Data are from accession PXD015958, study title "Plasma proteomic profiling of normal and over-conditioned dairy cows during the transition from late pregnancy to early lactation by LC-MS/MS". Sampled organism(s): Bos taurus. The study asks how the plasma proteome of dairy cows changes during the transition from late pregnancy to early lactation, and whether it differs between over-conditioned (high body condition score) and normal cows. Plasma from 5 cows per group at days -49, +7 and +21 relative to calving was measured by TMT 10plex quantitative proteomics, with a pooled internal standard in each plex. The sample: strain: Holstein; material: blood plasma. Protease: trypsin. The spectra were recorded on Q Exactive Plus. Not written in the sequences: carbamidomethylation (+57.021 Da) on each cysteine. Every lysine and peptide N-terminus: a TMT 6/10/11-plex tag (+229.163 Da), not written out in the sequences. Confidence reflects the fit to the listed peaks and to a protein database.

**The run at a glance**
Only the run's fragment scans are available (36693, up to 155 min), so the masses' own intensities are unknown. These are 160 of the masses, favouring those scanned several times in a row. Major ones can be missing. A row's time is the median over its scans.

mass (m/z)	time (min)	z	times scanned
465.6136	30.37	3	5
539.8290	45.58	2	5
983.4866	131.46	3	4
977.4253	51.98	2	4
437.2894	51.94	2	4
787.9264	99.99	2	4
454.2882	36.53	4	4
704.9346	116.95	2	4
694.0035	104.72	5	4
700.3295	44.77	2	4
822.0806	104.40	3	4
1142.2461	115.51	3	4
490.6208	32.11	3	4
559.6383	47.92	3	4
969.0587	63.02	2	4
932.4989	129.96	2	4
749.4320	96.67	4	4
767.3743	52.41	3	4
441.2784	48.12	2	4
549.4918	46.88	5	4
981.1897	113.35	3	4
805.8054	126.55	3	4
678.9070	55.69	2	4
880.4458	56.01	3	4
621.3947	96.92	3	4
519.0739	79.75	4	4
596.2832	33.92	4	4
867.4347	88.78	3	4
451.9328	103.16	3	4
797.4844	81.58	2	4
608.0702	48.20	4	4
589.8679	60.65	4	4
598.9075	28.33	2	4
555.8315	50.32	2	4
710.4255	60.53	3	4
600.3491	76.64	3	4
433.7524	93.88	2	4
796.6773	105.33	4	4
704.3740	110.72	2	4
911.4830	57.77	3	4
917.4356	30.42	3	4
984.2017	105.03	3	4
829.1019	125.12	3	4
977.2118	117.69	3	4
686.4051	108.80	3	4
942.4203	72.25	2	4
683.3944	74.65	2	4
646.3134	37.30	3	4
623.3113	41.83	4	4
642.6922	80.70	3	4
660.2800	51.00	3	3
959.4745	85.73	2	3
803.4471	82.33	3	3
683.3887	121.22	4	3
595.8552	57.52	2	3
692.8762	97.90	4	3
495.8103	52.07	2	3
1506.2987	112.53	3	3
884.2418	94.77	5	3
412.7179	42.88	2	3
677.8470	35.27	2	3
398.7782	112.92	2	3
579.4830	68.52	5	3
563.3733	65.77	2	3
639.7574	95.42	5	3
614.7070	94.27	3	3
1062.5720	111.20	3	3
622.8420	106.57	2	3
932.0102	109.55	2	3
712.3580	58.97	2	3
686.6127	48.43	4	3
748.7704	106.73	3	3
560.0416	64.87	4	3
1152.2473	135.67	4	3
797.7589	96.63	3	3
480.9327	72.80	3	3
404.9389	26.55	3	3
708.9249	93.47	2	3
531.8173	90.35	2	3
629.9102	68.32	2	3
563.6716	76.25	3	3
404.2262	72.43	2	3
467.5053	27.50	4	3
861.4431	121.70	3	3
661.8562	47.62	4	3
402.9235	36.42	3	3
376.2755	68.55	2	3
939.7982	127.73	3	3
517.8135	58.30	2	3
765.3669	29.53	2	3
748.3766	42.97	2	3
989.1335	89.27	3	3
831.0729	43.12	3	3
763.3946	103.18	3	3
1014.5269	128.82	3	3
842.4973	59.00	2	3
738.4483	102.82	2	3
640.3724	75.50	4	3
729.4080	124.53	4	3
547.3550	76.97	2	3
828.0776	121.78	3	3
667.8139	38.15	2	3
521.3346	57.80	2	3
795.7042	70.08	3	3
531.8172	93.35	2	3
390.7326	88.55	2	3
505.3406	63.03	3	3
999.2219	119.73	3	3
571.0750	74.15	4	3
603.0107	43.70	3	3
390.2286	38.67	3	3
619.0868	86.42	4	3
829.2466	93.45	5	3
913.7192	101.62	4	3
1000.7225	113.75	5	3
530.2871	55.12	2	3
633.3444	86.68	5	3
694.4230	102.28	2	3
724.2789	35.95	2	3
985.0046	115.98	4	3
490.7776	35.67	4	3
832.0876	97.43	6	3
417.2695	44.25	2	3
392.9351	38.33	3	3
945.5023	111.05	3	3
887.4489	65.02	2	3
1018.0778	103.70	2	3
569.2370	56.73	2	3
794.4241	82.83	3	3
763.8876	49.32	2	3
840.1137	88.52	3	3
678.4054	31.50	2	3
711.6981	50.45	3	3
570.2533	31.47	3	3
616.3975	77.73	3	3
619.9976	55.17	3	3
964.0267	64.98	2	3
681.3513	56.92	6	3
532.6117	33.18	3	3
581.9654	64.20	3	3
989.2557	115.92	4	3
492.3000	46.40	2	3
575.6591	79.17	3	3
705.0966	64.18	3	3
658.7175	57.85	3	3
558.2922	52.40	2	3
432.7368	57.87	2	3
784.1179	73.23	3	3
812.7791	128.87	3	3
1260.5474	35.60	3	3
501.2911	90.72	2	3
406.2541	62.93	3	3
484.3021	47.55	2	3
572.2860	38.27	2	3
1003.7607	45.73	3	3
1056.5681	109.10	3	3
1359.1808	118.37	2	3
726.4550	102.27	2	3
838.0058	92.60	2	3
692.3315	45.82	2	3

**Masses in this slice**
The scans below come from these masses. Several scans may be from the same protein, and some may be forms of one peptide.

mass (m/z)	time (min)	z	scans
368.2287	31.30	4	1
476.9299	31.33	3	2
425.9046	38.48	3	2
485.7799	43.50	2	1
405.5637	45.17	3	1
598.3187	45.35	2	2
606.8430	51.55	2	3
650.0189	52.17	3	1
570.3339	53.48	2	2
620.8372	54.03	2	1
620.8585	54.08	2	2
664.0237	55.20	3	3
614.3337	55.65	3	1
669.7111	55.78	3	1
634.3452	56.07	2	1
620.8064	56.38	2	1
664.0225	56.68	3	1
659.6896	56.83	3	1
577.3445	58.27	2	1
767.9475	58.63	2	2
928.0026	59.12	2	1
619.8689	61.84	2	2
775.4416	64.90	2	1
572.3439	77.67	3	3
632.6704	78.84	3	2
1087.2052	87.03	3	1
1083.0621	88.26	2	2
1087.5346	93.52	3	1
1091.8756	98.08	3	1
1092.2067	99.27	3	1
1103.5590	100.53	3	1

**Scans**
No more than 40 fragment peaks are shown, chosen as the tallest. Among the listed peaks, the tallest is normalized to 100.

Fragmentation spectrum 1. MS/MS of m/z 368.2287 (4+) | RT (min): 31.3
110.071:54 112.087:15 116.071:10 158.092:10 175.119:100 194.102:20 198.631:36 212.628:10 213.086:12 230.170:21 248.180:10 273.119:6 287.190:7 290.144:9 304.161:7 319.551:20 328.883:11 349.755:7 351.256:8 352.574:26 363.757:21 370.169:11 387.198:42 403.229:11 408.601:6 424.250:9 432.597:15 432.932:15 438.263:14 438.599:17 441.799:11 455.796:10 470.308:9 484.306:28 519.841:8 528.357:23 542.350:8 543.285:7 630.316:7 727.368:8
Assignment: KRPSGVPDR (prob. 99%)
Marked peaks:
| m/z | ion |
|---|---|
| 175.119 | y1 |
| 387.198 | y3 |
| 484.306 | b5-NH3++ |
| 363.757 | b2-NH3++ |
| 230.170 | cleaved tag |
| 194.102 | y3++ |
| 112.087 | R-NH3 immonium |
| 432.597 | b8+++ |
| 432.932 | b8+++ 13C |
| 213.086 | int PD |
| 328.883 | b5+++ |
| 370.169 | y3-NH3 |
| 158.092 | y1-NH3 |
| 455.796 | b4-NH3++ |
| 290.144 | y2 |
| 542.350 | b6++ |
| 727.368 | y7 |
| 630.316 | y6 |
| 543.285 | y5 |
| 273.119 | y2-NH3 |

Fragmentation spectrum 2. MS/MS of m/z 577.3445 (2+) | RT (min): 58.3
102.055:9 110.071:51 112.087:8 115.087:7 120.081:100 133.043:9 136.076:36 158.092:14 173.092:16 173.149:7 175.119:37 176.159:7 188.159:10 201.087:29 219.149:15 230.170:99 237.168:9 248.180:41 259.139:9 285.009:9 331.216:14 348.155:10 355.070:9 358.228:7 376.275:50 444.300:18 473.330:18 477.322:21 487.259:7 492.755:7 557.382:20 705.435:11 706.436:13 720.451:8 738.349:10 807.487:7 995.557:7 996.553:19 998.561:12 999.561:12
Assignment: unassigned

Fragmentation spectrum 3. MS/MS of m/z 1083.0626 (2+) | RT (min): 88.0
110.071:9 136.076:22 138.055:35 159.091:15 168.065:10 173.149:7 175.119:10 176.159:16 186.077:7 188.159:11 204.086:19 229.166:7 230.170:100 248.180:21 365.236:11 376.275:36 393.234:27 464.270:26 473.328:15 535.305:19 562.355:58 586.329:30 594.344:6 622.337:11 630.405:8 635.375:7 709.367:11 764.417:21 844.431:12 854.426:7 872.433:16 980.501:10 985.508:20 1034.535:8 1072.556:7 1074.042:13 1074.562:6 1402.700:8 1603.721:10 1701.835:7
Assignment: YAASSYLSLTDSDWK (prob. 99%)
Marked peaks:
| m/z | ion |
|---|---|
| 230.170 | cleaved tag |
| 562.355 | y2 |
| 376.275 | y1 |
| 393.234 | b1 |
| 464.270 | b2 |
| 136.076 | Y immonium |
| 764.417 | y4 |
| 985.508 | b7 |
| 535.305 | b3 |
| 872.433 | b6 |
| 159.091 | W immonium |
| 1074.042 | parent-H2O++ |
| 709.367 | b5 |
| 622.337 | b4 |
| 365.236 | a1 |
| 980.501 | y6 |
| 854.426 | b6-H2O |
| 1072.556 | b8 |
| 1701.835 | y13 |
| 594.344 | a4 |
| 1074.562 | parent-NH3++ |

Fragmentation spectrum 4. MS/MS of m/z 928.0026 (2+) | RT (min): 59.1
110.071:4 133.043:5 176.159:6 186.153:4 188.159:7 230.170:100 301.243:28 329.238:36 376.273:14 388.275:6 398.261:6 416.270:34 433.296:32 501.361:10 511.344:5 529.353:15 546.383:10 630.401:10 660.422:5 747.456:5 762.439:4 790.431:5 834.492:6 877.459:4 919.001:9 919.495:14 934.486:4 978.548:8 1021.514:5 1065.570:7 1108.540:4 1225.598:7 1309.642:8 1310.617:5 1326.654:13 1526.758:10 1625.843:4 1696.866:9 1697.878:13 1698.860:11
Assignment: unidentified

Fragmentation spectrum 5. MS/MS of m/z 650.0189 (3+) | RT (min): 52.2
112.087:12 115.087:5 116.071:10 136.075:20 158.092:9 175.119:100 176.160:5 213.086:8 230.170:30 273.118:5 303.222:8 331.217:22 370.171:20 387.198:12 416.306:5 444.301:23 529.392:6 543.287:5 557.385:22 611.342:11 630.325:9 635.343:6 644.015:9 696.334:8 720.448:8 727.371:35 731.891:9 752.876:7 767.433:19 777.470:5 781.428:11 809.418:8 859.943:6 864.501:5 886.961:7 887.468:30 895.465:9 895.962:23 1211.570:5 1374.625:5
Assignment: TIIYGSSNRPSGVPDR (prob. 95%)
Marked peaks:
| m/z | ion |
|---|---|
| 175.119 | y1 |
| 727.371 | y7 |
| 887.468 | b15++ |
| 230.170 | cleaved tag |
| 444.301 | b2 |
| 331.217 | b1 |
| 557.385 | b3 |
| 136.075 | Y immonium |
| 370.171 | y3-NH3 |
| 112.087 | R-NH3 immonium |
| 387.198 | y3 |
| 781.428 | b13++ |
| 611.342 | b9++ |
| 644.015 | parent-H2O+++ |
| 731.891 | b12++ |
| 630.325 | y6 |
| 158.092 | y1-NH3 |
| 303.222 | a1 |
| 720.448 | b4 |
| 809.418 | y15++ |
| 696.334 | y13++ |
| 213.086 | int PD |
| 752.876 | y14++ |
| 529.392 | a3 |
| 273.118 | y2-NH3 |
| 1374.625 | y13-NH3 |
| 416.306 | a2 |
| 1211.570 | y12-NH3 |
| 777.470 | b5 |
| 864.501 | b6 |
| 543.287 | y5 |

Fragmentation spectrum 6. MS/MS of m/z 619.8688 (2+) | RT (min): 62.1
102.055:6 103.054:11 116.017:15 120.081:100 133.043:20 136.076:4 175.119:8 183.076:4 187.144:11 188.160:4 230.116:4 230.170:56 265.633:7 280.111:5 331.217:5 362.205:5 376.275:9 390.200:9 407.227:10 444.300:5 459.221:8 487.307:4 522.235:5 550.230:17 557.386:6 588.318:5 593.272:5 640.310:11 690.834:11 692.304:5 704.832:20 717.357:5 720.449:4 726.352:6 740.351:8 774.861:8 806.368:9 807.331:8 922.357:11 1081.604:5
Assignment: unidentified

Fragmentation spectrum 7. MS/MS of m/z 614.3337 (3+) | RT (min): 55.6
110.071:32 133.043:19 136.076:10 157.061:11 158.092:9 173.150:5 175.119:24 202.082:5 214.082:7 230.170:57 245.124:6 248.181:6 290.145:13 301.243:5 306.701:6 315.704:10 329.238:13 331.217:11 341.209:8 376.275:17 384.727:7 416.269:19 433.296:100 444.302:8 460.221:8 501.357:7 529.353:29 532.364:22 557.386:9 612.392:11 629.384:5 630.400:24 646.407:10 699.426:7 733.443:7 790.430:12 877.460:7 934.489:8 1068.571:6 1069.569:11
Assignment: VSITCSGSSSNVGK (prob. 99%)
Marked peaks:
| m/z | ion |
|---|---|
| 433.296 | y2 |
| 230.170 | cleaved tag |
| 529.353 | b3 |
| 630.400 | b4 |
| 532.364 | y3 |
| 133.043 | C(cam) immonium |
| 416.269 | b2 |
| 376.275 | y1 |
| 329.238 | b1 |
| 790.430 | b5 |
| 612.392 | b4-H2O |
| 646.407 | y4 |
| 934.489 | b7 |
| 877.460 | b6 |
| 733.443 | y5 |
| 501.357 | a3 |
| 202.082 | int SN |
| 629.384 | y4-NH3 |
| 301.243 | a1 |

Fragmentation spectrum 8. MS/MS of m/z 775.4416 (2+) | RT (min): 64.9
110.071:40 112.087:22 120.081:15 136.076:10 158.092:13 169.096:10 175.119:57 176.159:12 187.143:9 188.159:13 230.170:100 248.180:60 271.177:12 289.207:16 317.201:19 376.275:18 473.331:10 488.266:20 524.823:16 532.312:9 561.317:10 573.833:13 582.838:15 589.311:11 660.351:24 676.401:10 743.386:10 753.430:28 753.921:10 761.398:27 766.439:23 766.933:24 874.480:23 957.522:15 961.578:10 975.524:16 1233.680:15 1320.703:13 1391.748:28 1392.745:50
Assignment: SGNTATLTISSLR (prob. 99%)
Marked peaks:
| m/z | ion |
|---|---|
| 230.170 | cleaved tag |
| 175.119 | y1 |
| 761.398 | b6 |
| 766.933 | parent-NH3++ |
| 660.351 | b5 |
| 766.439 | parent-H2O++ |
| 874.480 | b7 |
| 112.087 | R-NH3 immonium |
| 488.266 | b3 |
| 317.201 | b1 |
| 975.524 | b8 |
| 289.207 | a1 |
| 957.522 | b8-H2O |
| 1233.680 | y12 |
| 158.092 | y1-NH3 |
| 271.177 | y2-NH3 |
| 589.311 | b4 |
| 561.317 | a4 |
| 743.386 | b6-H2O |
| 676.401 | y6 |

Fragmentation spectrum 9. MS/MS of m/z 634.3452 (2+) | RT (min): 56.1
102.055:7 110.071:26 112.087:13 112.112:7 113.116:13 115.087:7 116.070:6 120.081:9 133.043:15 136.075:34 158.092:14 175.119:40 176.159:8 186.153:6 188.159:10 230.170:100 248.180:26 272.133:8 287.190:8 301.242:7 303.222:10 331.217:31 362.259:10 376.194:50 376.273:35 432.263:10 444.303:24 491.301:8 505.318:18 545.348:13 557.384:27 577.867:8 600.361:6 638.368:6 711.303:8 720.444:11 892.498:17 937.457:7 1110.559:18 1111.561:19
Assignment: TIIYGSDNR (prob. 65%); alternatively TIIYGDSNR (prob. 30%)
Marked peaks for the first candidate:
| m/z | ion |
|---|---|
| 230.170 | cleaved tag |
| 175.119 | y1 |
| 136.075 | Y immonium |
| 331.217 | b1 |
| 557.384 | b3 |
| 444.303 | b2 |
| 158.092 | y1-NH3 |
| 112.087 | R-NH3 immonium |
| 720.444 | b4 |
| 303.222 | a1 |
| 272.133 | y2-NH3 |
| 711.303 | y6 |

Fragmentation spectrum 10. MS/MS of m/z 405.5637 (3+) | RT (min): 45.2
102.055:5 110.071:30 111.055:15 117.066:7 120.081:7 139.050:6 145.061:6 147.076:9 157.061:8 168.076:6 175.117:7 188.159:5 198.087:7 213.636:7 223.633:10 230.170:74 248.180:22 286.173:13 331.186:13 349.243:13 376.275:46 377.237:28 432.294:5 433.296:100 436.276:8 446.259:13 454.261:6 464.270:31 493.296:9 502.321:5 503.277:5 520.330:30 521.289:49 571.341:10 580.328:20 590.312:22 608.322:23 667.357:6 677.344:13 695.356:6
Assignment: FSGSSSGK (prob. 99%)
Marked peaks:
| m/z | ion |
|---|---|
| 433.296 | y2 |
| 230.170 | cleaved tag |
| 521.289 | b3 |
| 376.275 | y1 |
| 464.270 | b2 |
| 520.330 | y3 |
| 377.237 | b1 |
| 608.322 | b4 |
| 590.312 | b4-H2O |
| 580.328 | a4 |
| 446.259 | b2-H2O |
| 677.344 | b5-H2O |
| 349.243 | a1 |
| 493.296 | a3 |
| 436.276 | a2 |
| 120.081 | F immonium |
| 117.066 | int SG-CO |
| 667.357 | a5 |
| 695.356 | b5 |
| 145.061 | int SG |
| 502.321 | y3-H2O |
| 503.277 | b3-H2O |

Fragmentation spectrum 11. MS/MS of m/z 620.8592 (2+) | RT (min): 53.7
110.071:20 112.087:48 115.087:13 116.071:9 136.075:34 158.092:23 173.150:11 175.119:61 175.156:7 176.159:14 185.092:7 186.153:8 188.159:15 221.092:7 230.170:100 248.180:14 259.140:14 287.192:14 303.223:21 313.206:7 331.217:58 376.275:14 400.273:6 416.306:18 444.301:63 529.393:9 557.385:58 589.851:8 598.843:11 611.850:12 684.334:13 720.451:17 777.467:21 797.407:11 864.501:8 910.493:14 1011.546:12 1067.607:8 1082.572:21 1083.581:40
Assignment: none found

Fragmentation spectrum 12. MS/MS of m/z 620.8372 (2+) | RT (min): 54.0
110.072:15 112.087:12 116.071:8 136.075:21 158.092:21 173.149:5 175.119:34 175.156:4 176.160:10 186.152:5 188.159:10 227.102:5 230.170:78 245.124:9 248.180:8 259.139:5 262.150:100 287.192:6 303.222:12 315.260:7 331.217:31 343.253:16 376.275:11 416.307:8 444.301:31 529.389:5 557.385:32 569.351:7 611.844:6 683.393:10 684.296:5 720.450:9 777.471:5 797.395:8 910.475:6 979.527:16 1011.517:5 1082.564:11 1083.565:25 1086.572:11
Assignment: TIIYGDSSR (prob. 65%); alternatively TLIYGDSSR (prob. 5%)
Marked peaks for the first candidate:
| m/z | ion |
|---|---|
| 262.150 | y2 |
| 230.170 | cleaved tag |
| 175.119 | y1 |
| 557.385 | b3 |
| 444.301 | b2 |
| 331.217 | b1 |
| 136.075 | Y immonium |
| 158.092 | y1-NH3 |
| 979.527 | b7 |
| 112.087 | R-NH3 immonium |
| 303.222 | a1 |
| 245.124 | y2-NH3 |
| 720.450 | b4 |
| 416.307 | a2 |
| 684.296 | y6 |
| 777.471 | b5 |
| 529.389 | a3 |

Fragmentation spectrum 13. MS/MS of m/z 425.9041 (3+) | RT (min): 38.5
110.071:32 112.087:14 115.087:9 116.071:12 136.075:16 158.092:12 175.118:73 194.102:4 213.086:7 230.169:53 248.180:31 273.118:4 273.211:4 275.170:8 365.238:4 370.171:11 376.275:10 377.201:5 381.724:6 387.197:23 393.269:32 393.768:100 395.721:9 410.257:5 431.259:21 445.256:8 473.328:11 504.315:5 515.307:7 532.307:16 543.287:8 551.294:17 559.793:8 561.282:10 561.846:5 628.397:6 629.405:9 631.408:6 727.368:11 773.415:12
Assignment: YRPSGVPDR (prob. 99%)
Marked peaks:
| m/z | ion |
|---|---|
| 175.118 | y1 |
| 230.169 | cleaved tag |
| 387.197 | y3 |
| 551.294 | b8++ |
| 136.075 | Y immonium |
| 532.307 | b2-NH3 |
| 112.087 | R-NH3 immonium |
| 158.092 | y1-NH3 |
| 773.415 | b5-NH3 |
| 727.368 | y7 |
| 370.171 | y3-NH3 |
| 395.721 | b5++ |
| 445.256 | b6++ |
| 275.170 | b2++ |
| 543.287 | y5 |
| 365.238 | a1 |
| 273.118 | y2-NH3 |
| 194.102 | y3++ |

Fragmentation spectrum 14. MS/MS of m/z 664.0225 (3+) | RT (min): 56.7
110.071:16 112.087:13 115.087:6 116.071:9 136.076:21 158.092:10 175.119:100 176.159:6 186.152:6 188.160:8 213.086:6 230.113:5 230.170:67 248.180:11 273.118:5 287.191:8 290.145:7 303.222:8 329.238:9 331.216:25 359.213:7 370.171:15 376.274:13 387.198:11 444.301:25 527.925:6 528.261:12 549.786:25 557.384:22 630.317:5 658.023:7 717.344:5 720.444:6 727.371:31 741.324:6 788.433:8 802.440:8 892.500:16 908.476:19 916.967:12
Assignment: unassigned

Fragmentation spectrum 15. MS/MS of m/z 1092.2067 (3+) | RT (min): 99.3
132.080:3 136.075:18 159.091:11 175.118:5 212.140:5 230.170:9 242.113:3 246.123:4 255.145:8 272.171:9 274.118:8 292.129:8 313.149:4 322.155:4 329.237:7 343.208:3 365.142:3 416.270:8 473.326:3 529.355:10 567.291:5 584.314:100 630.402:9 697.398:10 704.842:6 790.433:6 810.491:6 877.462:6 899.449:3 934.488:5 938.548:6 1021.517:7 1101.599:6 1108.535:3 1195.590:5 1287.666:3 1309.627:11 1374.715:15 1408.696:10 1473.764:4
Assignment: VSITCSGSSSNVGN[+0.9840]GYVSWYQLIPGSAPR at M+1 (prob. 90%)
Marked peaks:
| m/z | ion |
|---|---|
| 584.314 | y6 |
| 136.075 | Y immonium |
| 1374.715 | y12 |
| 1309.627 | b11 |
| 159.091 | W immonium |
| 1408.696 | b12 |
| 697.398 | y7 |
| 529.355 | b3 |
| 230.170 | cleaved tag |
| 272.171 | y2 |
| 630.402 | b4 |
| 255.145 | y2-NH3 |
| 274.118 | int SW |
| 416.270 | b2 |
| 292.129 | int YQ |
| 329.237 | b1 |
| 1021.517 | b8 |
| 790.433 | b5 |
| 1101.599 | y10 |
| 810.491 | y8 |
| 877.462 | b6 |
| 938.548 | y9 |
| 175.118 | y1 |
| 934.488 | b7 |
| 1195.590 | b10 |
| 567.291 | y6-NH3 |
| 1473.764 | y13 |
| 313.149 | int PGSA |
| 246.123 | int SW-CO |
| 1287.666 | y11 |
| 1108.535 | b9 |
| 343.208 | y3 |
| 242.113 | int PGS |

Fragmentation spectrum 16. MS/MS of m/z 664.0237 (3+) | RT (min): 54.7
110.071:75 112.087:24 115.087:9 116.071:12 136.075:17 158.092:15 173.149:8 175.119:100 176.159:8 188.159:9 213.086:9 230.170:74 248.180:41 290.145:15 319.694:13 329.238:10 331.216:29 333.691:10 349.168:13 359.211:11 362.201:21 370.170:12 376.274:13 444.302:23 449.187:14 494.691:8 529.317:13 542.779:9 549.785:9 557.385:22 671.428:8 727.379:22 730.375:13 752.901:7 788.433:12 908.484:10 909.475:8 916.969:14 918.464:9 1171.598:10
Assignment: no confident match

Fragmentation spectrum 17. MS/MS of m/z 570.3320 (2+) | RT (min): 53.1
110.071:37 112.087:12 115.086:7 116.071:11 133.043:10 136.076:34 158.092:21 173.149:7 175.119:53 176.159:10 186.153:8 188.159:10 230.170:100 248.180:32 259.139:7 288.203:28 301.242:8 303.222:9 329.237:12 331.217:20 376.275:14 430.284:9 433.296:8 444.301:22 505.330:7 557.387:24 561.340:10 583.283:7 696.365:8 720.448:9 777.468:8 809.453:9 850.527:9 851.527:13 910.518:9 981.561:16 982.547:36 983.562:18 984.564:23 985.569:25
Assignment: TIIYASSR (prob. 75%)
Marked peaks:
| m/z | ion |
|---|---|
| 230.170 | cleaved tag |
| 175.119 | y1 |
| 136.076 | Y immonium |
| 557.387 | b3 |
| 444.301 | b2 |
| 158.092 | y1-NH3 |
| 331.217 | b1 |
| 112.087 | R-NH3 immonium |
| 303.222 | a1 |
| 809.453 | y7 |
| 720.448 | b4 |
| 696.365 | y6 |
| 583.283 | y5 |

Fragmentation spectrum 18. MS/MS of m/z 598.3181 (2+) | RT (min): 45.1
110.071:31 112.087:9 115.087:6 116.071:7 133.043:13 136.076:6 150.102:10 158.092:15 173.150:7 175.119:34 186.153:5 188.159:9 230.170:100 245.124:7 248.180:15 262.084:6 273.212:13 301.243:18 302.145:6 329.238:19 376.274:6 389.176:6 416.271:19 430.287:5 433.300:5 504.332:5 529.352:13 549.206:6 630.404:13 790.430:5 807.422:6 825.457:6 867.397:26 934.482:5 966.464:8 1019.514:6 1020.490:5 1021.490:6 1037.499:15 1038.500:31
Assignment: VSITCSGRS (prob. 99%)
Marked peaks:
| m/z | ion |
|---|---|
| 230.170 | cleaved tag |
| 867.397 | y8 |
| 416.271 | b2 |
| 329.238 | b1 |
| 301.243 | a1 |
| 529.352 | b3 |
| 630.404 | b4 |
| 133.043 | C(cam) immonium |
| 112.087 | R-NH3 immonium |
| 245.124 | y2-NH3 |
| 549.206 | y5-NH3 |
| 302.145 | y3-NH3 |
| 389.176 | y4-NH3 |
| 790.430 | b5 |
| 934.482 | b7 |

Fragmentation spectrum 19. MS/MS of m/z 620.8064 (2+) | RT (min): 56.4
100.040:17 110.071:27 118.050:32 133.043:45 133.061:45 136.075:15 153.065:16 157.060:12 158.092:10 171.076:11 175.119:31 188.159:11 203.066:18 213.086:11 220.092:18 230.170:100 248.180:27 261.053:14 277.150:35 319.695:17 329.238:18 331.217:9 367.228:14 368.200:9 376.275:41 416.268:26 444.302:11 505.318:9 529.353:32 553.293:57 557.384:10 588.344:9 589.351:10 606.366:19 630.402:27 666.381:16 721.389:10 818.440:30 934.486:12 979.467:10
Assignment: VSITCSGSSN (prob. 99%)
Marked peaks:
| m/z | ion |
|---|---|
| 230.170 | cleaved tag |
| 133.061 | y1 |
| 133.043 | C(cam) immonium |
| 529.353 | b3 |
| 630.402 | b4 |
| 416.268 | b2 |
| 203.066 | y2-NH3 |
| 220.092 | y2 |
| 329.238 | b1 |
| 934.486 | b7 |

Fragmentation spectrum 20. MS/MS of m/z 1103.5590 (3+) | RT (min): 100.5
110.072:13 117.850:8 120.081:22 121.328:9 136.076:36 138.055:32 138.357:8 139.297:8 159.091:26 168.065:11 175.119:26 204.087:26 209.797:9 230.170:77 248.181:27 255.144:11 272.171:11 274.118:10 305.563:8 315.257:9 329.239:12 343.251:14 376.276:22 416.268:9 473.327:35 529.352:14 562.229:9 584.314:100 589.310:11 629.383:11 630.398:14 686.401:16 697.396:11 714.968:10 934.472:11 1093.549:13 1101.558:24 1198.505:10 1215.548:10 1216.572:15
Assignment: VSITCSGSSSNIGRHGVSWYQQVPGSGLR at M+3 (prob. 55%); alternatively VSITCSGSSSNIGRHGVSWYQQ[+0.9840]VPGSGLR at M+2 (prob. 15%); alternatively VSITCSGSSSNIGRHGVSWYQ[+0.9840]QVPGSGLR at M+2 (prob. 10%); alternatively VSITCSGSSSN[+0.9840]IGRHGVSWYQQVPGSGLR at M+2 (prob. 10%)
Marked peaks for the first candidate:
| m/z | ion |
|---|---|
| 230.170 | cleaved tag |
| 136.076 | Y immonium |
| 159.091 | W immonium |
| 175.119 | y1 |
| 1101.558 | b19++ |
| 529.352 | b3 |
| 630.398 | b4 |
| 110.072 | H immonium |
| 329.239 | b1 |
| 934.472 | b7 |
| 416.268 | b2 |

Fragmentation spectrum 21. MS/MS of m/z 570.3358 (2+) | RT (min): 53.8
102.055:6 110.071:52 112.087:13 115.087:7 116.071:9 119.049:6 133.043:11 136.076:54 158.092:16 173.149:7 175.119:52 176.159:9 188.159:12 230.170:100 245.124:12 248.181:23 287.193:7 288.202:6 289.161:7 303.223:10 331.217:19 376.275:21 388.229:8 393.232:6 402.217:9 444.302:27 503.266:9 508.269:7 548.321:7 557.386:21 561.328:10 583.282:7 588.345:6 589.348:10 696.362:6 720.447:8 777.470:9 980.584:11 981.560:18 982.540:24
Assignment: TIIYASSR (prob. 99%)
Marked peaks:
| m/z | ion |
|---|---|
| 230.170 | cleaved tag |
| 136.076 | Y immonium |
| 175.119 | y1 |
| 444.302 | b2 |
| 557.386 | b3 |
| 331.217 | b1 |
| 158.092 | y1-NH3 |
| 112.087 | R-NH3 immonium |
| 245.124 | y2-NH3 |
| 303.223 | a1 |
| 561.328 | parent-H2O++ |
| 720.447 | b4 |
| 583.282 | y5 |
| 696.362 | y6 |

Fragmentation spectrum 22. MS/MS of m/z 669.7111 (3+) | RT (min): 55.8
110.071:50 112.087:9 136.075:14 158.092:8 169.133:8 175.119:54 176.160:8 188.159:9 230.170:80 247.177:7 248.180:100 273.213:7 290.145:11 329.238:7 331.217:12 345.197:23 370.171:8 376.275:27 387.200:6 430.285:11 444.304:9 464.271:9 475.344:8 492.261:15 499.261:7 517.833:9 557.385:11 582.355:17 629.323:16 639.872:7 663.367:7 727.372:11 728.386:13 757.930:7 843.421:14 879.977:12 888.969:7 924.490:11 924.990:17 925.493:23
Assignment: TIIYASSRRPSGVPDR at M+3 (prob. 90%)
Marked peaks:
| m/z | ion |
|---|---|
| 230.170 | cleaved tag |
| 175.119 | y1 |
| 136.075 | Y immonium |
| 331.217 | b1 |
| 557.385 | b3 |
| 290.145 | y2 |
| 727.372 | y7 |
| 444.304 | b2 |
| 112.087 | R-NH3 immonium |
| 370.171 | y3-NH3 |
| 158.092 | y1-NH3 |
| 387.200 | y3 |

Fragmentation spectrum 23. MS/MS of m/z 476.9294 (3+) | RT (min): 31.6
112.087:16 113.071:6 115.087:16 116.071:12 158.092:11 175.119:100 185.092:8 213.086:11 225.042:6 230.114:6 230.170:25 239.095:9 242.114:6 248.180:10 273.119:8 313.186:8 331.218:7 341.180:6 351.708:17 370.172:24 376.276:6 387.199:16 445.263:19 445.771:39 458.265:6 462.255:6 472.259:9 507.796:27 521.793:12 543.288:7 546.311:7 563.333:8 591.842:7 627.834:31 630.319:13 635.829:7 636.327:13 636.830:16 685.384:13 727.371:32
Assignment: TTNRPSGVPDR (prob. 99%)
Marked peaks:
| m/z | ion |
|---|---|
| 175.119 | y1 |
| 727.371 | y7 |
| 627.834 | b10++ |
| 230.170 | cleaved tag |
| 370.172 | y3-NH3 |
| 351.708 | b4++ |
| 112.087 | R-NH3 immonium |
| 387.199 | y3 |
| 630.319 | y6 |
| 685.384 | b4-NH3 |
| 521.793 | b8++ |
| 213.086 | int PD |
| 158.092 | y1-NH3 |
| 472.259 | b7++ |
| 273.119 | y2-NH3 |
| 185.092 | int PS |
| 543.288 | y5 |
| 546.311 | b3 |
| 331.218 | b1 |
| 341.180 | int PSGV |
| 242.114 | int PSG |

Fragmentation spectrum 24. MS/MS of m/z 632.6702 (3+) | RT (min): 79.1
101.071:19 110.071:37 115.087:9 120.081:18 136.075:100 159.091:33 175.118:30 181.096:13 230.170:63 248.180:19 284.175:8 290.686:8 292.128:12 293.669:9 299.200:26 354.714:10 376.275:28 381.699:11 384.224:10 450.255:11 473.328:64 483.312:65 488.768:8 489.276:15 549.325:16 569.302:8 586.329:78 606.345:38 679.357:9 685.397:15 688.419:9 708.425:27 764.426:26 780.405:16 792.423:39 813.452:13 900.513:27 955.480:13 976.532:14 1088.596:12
Assignment: YGVGWYQQVPGSGLR (prob. 99%)
Marked peaks:
| m/z | ion |
|---|---|
| 136.075 | Y immonium |
| 586.329 | y6 |
| 230.170 | cleaved tag |
| 792.423 | b5 |
| 606.345 | b4 |
| 159.091 | W immonium |
| 175.118 | y1 |
| 764.426 | a5 |
| 101.071 | Q immonium |
| 549.325 | b3 |
| 685.397 | y7 |
| 489.276 | y5 |
| 813.452 | y8 |
| 955.480 | b6 |
| 292.128 | int YQ |
| 450.255 | b2 |
| 293.669 | y6++ |
| 569.302 | y6-NH3 |

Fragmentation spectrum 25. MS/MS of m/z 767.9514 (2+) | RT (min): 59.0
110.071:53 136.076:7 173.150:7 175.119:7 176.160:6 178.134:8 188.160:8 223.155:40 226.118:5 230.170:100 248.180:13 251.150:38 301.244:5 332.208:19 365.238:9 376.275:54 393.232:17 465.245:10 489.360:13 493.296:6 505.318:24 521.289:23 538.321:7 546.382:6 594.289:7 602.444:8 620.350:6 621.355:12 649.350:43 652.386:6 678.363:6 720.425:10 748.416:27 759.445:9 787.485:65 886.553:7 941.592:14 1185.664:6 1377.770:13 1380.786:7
Assignment: YQQVPGSGLK (prob. 99%)
Marked peaks:
| m/z | ion |
|---|---|
| 230.170 | cleaved tag |
| 787.485 | y6 |
| 376.275 | y1 |
| 649.350 | b3 |
| 748.416 | b4 |
| 521.289 | b2 |
| 393.232 | b1 |
| 489.360 | y2 |
| 621.355 | a3 |
| 720.425 | a4 |
| 365.238 | a1 |
| 759.445 | parent-NH3++ |
| 136.076 | Y immonium |
| 886.553 | y7 |
| 546.382 | y3 |
| 493.296 | a2 |

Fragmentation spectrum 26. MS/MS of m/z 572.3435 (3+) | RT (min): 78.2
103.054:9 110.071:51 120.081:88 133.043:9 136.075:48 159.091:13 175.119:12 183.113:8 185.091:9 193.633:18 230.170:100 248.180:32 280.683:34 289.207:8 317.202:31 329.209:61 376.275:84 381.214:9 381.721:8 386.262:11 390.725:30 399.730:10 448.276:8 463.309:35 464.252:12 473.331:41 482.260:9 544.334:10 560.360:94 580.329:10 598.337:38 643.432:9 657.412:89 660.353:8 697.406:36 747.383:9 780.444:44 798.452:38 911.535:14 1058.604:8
Assignment: SPPSVTLFPPSK (prob. 99%)
Marked peaks:
| m/z | ion |
|---|---|
| 230.170 | cleaved tag |
| 560.360 | y3 |
| 657.412 | y4 |
| 120.081 | F immonium |
| 376.275 | y1 |
| 329.209 | y4++ |
| 780.444 | b6-H2O |
| 798.452 | b6 |
| 598.337 | b4 |
| 697.406 | b5 |
| 463.309 | y2 |
| 280.683 | y3++ |
| 317.202 | b1 |
| 911.535 | b7 |
| 386.262 | a2 |
| 580.329 | b4-H2O |
| 185.091 | int PS |
| 482.260 | int PPSVT |
| 381.214 | int PPSV |
| 289.207 | a1 |
| 1058.604 | b8 |

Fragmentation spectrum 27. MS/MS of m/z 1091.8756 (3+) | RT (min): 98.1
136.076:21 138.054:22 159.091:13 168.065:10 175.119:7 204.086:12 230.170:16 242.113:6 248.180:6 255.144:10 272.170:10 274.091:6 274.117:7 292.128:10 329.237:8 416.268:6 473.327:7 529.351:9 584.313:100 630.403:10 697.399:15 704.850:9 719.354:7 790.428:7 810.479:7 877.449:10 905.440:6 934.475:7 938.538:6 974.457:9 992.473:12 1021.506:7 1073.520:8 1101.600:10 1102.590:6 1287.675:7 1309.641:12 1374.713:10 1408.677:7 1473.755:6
Assignment: VSITCSGSSSNVGNGYVSWYQLIPGSAPR at M+1 (prob. 90%)
Marked peaks:
| m/z | ion |
|---|---|
| 584.313 | y6 |
| 136.076 | Y immonium |
| 230.170 | cleaved tag |
| 697.399 | y7 |
| 159.091 | W immonium |
| 292.128 | int YQ |
| 255.144 | y2-NH3 |
| 630.403 | b4 |
| 1101.600 | y10 |
| 1374.713 | y12 |
| 272.170 | y2 |
| 877.449 | b6 |
| 529.351 | b3 |
| 329.237 | b1 |
| 274.117 | int SW |
| 1021.506 | b8 |
| 1408.677 | b12 |
| 934.475 | b7 |
| 810.479 | y8 |
| 175.119 | y1 |
| 790.428 | b5 |
| 1287.675 | y11 |
| 242.113 | int PGS |
| 1473.755 | y13 |
| 416.268 | b2 |
| 938.538 | y9 |

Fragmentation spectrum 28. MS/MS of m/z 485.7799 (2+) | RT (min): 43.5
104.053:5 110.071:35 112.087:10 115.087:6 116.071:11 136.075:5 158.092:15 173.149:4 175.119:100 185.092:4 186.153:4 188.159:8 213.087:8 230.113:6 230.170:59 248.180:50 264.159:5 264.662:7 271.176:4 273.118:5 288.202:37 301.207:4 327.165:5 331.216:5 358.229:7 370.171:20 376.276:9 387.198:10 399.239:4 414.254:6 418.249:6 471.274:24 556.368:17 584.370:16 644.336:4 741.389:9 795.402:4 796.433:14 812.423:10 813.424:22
Assignment: PSGIPDR (prob. 98%)
Marked peaks:
| m/z | ion |
|---|---|
| 175.119 | y1 |
| 230.170 | cleaved tag |
| 471.274 | b3 |
| 370.171 | y3-NH3 |
| 158.092 | y1-NH3 |
| 796.433 | b6 |
| 387.198 | y3 |
| 112.087 | R-NH3 immonium |
| 414.254 | b2 |
| 273.118 | y2-NH3 |
| 644.336 | y6 |

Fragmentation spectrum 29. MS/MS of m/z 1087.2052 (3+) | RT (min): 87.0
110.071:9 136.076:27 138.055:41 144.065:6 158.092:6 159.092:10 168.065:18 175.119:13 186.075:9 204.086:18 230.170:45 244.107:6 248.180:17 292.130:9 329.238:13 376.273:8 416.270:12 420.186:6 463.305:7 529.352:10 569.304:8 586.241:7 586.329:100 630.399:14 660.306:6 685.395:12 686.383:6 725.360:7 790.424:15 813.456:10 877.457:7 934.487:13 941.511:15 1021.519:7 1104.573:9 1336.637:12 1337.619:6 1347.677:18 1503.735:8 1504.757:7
Relative to scan 24, the neutral mass is about 1363.61 Da heavier. The peaks in common include scan 24's y1, y6, y7 and y8.
Assignment: VSITCSGSSNNIGSYGVGWYQQVPGSGLR (prob. 99%)
Marked peaks:
| m/z | ion |
|---|---|
| 586.329 | y6 |
| 230.170 | cleaved tag |
| 136.076 | Y immonium |
| 1347.677 | y12 |
| 941.511 | y9 |
| 790.424 | b5 |
| 630.399 | b4 |
| 175.119 | y1 |
| 329.238 | b1 |
| 934.487 | b7 |
| 1336.637 | b11 |
| 416.270 | b2 |
| 685.395 | y7 |
| 529.352 | b3 |
| 159.092 | W immonium |
| 813.456 | y8 |
| 292.130 | int YQ |
| 1104.573 | y10 |
| 569.304 | y6-NH3 |
| 1021.519 | b8 |
| 877.457 | b6 |
| 420.186 | int YQQ |
| 158.092 | y1-NH3 |
| 244.107 | int GW |

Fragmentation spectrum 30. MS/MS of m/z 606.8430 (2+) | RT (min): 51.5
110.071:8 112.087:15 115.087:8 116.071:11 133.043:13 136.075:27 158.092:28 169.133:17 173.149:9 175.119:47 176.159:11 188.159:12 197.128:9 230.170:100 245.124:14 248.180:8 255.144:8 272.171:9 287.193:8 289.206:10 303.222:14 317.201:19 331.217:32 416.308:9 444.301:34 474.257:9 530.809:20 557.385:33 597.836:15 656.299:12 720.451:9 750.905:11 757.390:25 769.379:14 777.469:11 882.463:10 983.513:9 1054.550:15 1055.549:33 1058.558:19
Assignment: TIIYGSSSR (prob. 99%)
Marked peaks:
| m/z | ion |
|---|---|
| 230.170 | cleaved tag |
| 175.119 | y1 |
| 444.301 | b2 |
| 557.385 | b3 |
| 331.217 | b1 |
| 158.092 | y1-NH3 |
| 136.075 | Y immonium |
| 597.836 | parent-H2O++ |
| 112.087 | R-NH3 immonium |
| 245.124 | y2-NH3 |
| 769.379 | y7 |
| 303.222 | a1 |
| 656.299 | y6 |
| 777.469 | b5 |
| 882.463 | y8 |
| 720.451 | b4 |
| 416.308 | a2 |

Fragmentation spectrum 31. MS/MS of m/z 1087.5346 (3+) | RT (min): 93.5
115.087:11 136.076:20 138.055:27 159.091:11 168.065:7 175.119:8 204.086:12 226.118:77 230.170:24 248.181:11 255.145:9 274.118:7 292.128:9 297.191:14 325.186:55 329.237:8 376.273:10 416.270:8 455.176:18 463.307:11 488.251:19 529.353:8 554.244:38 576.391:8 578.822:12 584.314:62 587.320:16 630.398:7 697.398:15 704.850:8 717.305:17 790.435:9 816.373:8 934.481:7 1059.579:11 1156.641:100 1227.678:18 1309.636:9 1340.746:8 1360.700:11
Assignment: VSITCSGSSSNVGNGYVSWYQLTPGSAPR (prob. 90%)
Marked peaks:
| m/z | ion |
|---|---|
| 584.314 | y6 |
| 230.170 | cleaved tag |
| 136.076 | Y immonium |
| 159.091 | W immonium |
| 255.145 | y2-NH3 |
| 790.435 | b5 |
| 1309.636 | b11 |
| 416.270 | b2 |
| 175.119 | y1 |
| 529.353 | b3 |
| 329.237 | b1 |
| 934.481 | b7 |
| 630.398 | b4 |

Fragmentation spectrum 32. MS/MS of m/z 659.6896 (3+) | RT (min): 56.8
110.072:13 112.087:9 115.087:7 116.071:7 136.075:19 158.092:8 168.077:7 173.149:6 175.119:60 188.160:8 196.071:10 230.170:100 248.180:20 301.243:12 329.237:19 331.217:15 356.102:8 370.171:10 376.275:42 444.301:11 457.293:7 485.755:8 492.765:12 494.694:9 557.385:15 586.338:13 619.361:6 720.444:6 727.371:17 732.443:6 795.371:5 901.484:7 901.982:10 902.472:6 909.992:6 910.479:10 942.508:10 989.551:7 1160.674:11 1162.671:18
Against scan 23, this peptide measures about 548.28 Da heavier. Recurring here: scan 23's b1, y1 and y7. Shifted by that mass, divided by the ion's charge: scan 23's b10++ to 901.982 (b15++ here).
Assignment: TIIYGTTN[+0.9840]RPSGVPDR (prob. 65%); alternatively TIIYGTTNRPSGVPDR at M+1 (prob. 5%)
Marked peaks for the first candidate:
| m/z | ion |
|---|---|
| 230.170 | cleaved tag |
| 175.119 | y1 |
| 136.075 | Y immonium |
| 727.371 | y7 |
| 557.385 | b3 |
| 331.217 | b1 |
| 444.301 | b2 |
| 901.982 | b15++ |
| 370.171 | y3-NH3 |
| 112.087 | R-NH3 immonium |
| 158.092 | y1-NH3 |
| 720.444 | b4 |

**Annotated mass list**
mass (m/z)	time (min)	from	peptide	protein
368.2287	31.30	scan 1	KRPSGVPDR	a variant or close relative of IGL@
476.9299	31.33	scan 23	TTNRPSGVPDR	a variant or close relative of IGL@
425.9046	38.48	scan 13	YRPSGVPDR	a variant or close relative of IGL@
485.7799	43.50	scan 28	PSGIPDR	a variant or close relative of IGL@
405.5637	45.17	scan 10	FSGSSSGK	a variant or close relative of IGL@
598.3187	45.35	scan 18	VSITCSGRS	a variant or close relative of IGL@
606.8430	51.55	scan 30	TIIYGSSSR	a variant or close relative of IGL@
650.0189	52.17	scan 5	TIIYGSSNRPSGVPDR	a variant or close relative of IGL@
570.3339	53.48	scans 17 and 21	TIIYASSR	a variant or close relative of IGL@
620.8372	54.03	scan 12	TIIYGDSSR (uncertain)	a variant or close relative of IGL@, if the peptide is right
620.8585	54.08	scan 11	unlabelled	-
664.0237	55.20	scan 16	unlabelled	-
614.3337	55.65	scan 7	VSITCSGSSSNVGK	a variant or close relative of IGL@
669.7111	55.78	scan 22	TIIYASSRRPSGVPDR at M+3	a variant or close relative of IGL@
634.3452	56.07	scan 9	TIIYGSDNR (uncertain)	a variant or close relative of IGL@, if the peptide is right
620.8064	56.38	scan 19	VSITCSGSSN	a variant or close relative of IGL@
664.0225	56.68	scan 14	unlabelled	-
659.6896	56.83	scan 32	TIIYGTTN[+0.9840]RPSGVPDR (uncertain)	a variant or close relative of IGL@, if the peptide is right
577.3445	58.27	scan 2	unlabelled	-
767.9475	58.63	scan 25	YQQVPGSGLK	a variant or close relative of IGL@
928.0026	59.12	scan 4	unlabelled	-
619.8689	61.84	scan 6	unlabelled	-
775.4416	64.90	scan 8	SGNTATLTISSLR	a variant or close relative of IGL@
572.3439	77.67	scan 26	SPPSVTLFPPSK	a variant or close relative of IGL@
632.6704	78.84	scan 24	YGVGWYQQVPGSGLR	a variant or close relative of IGL@
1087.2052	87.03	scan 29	VSITCSGSSNNIGSYGVGWYQQVPGSGLR	a variant or close relative of IGL@
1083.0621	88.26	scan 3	YAASSYLSLTDSDWK	a variant or close relative of IGL@
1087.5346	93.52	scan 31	VSITCSGSSSNVGNGYVSWYQLTPGSAPR	a variant or close relative of IGL@
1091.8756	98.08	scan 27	VSITCSGSSSNVGNGYVSWYQLIPGSAPR at M+1	a variant or close relative of IGL@
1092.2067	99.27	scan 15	VSITCSGSSSNVGN[+0.9840]GYVSWYQLIPGSAPR at M+1	a variant or close relative of IGL@
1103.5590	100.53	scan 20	VSITCSGSSSNIGRHGVSWYQQVPGSGLR at M+3 (uncertain)	a variant or close relative of IGL@

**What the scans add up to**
- Scans 1, 3, 5, 7, 8, 10, 13, 15, 18, 19, 20, 21, 22, 23, 24, 25, 26, 27, 28, 29, 30 and 31: 21 peptides of Immunoglobulin light chain, lambda gene cluster (IGL@, Q1RMN8) or of its close relatives. Scans 9, 12, 17 and 32 may belong here too.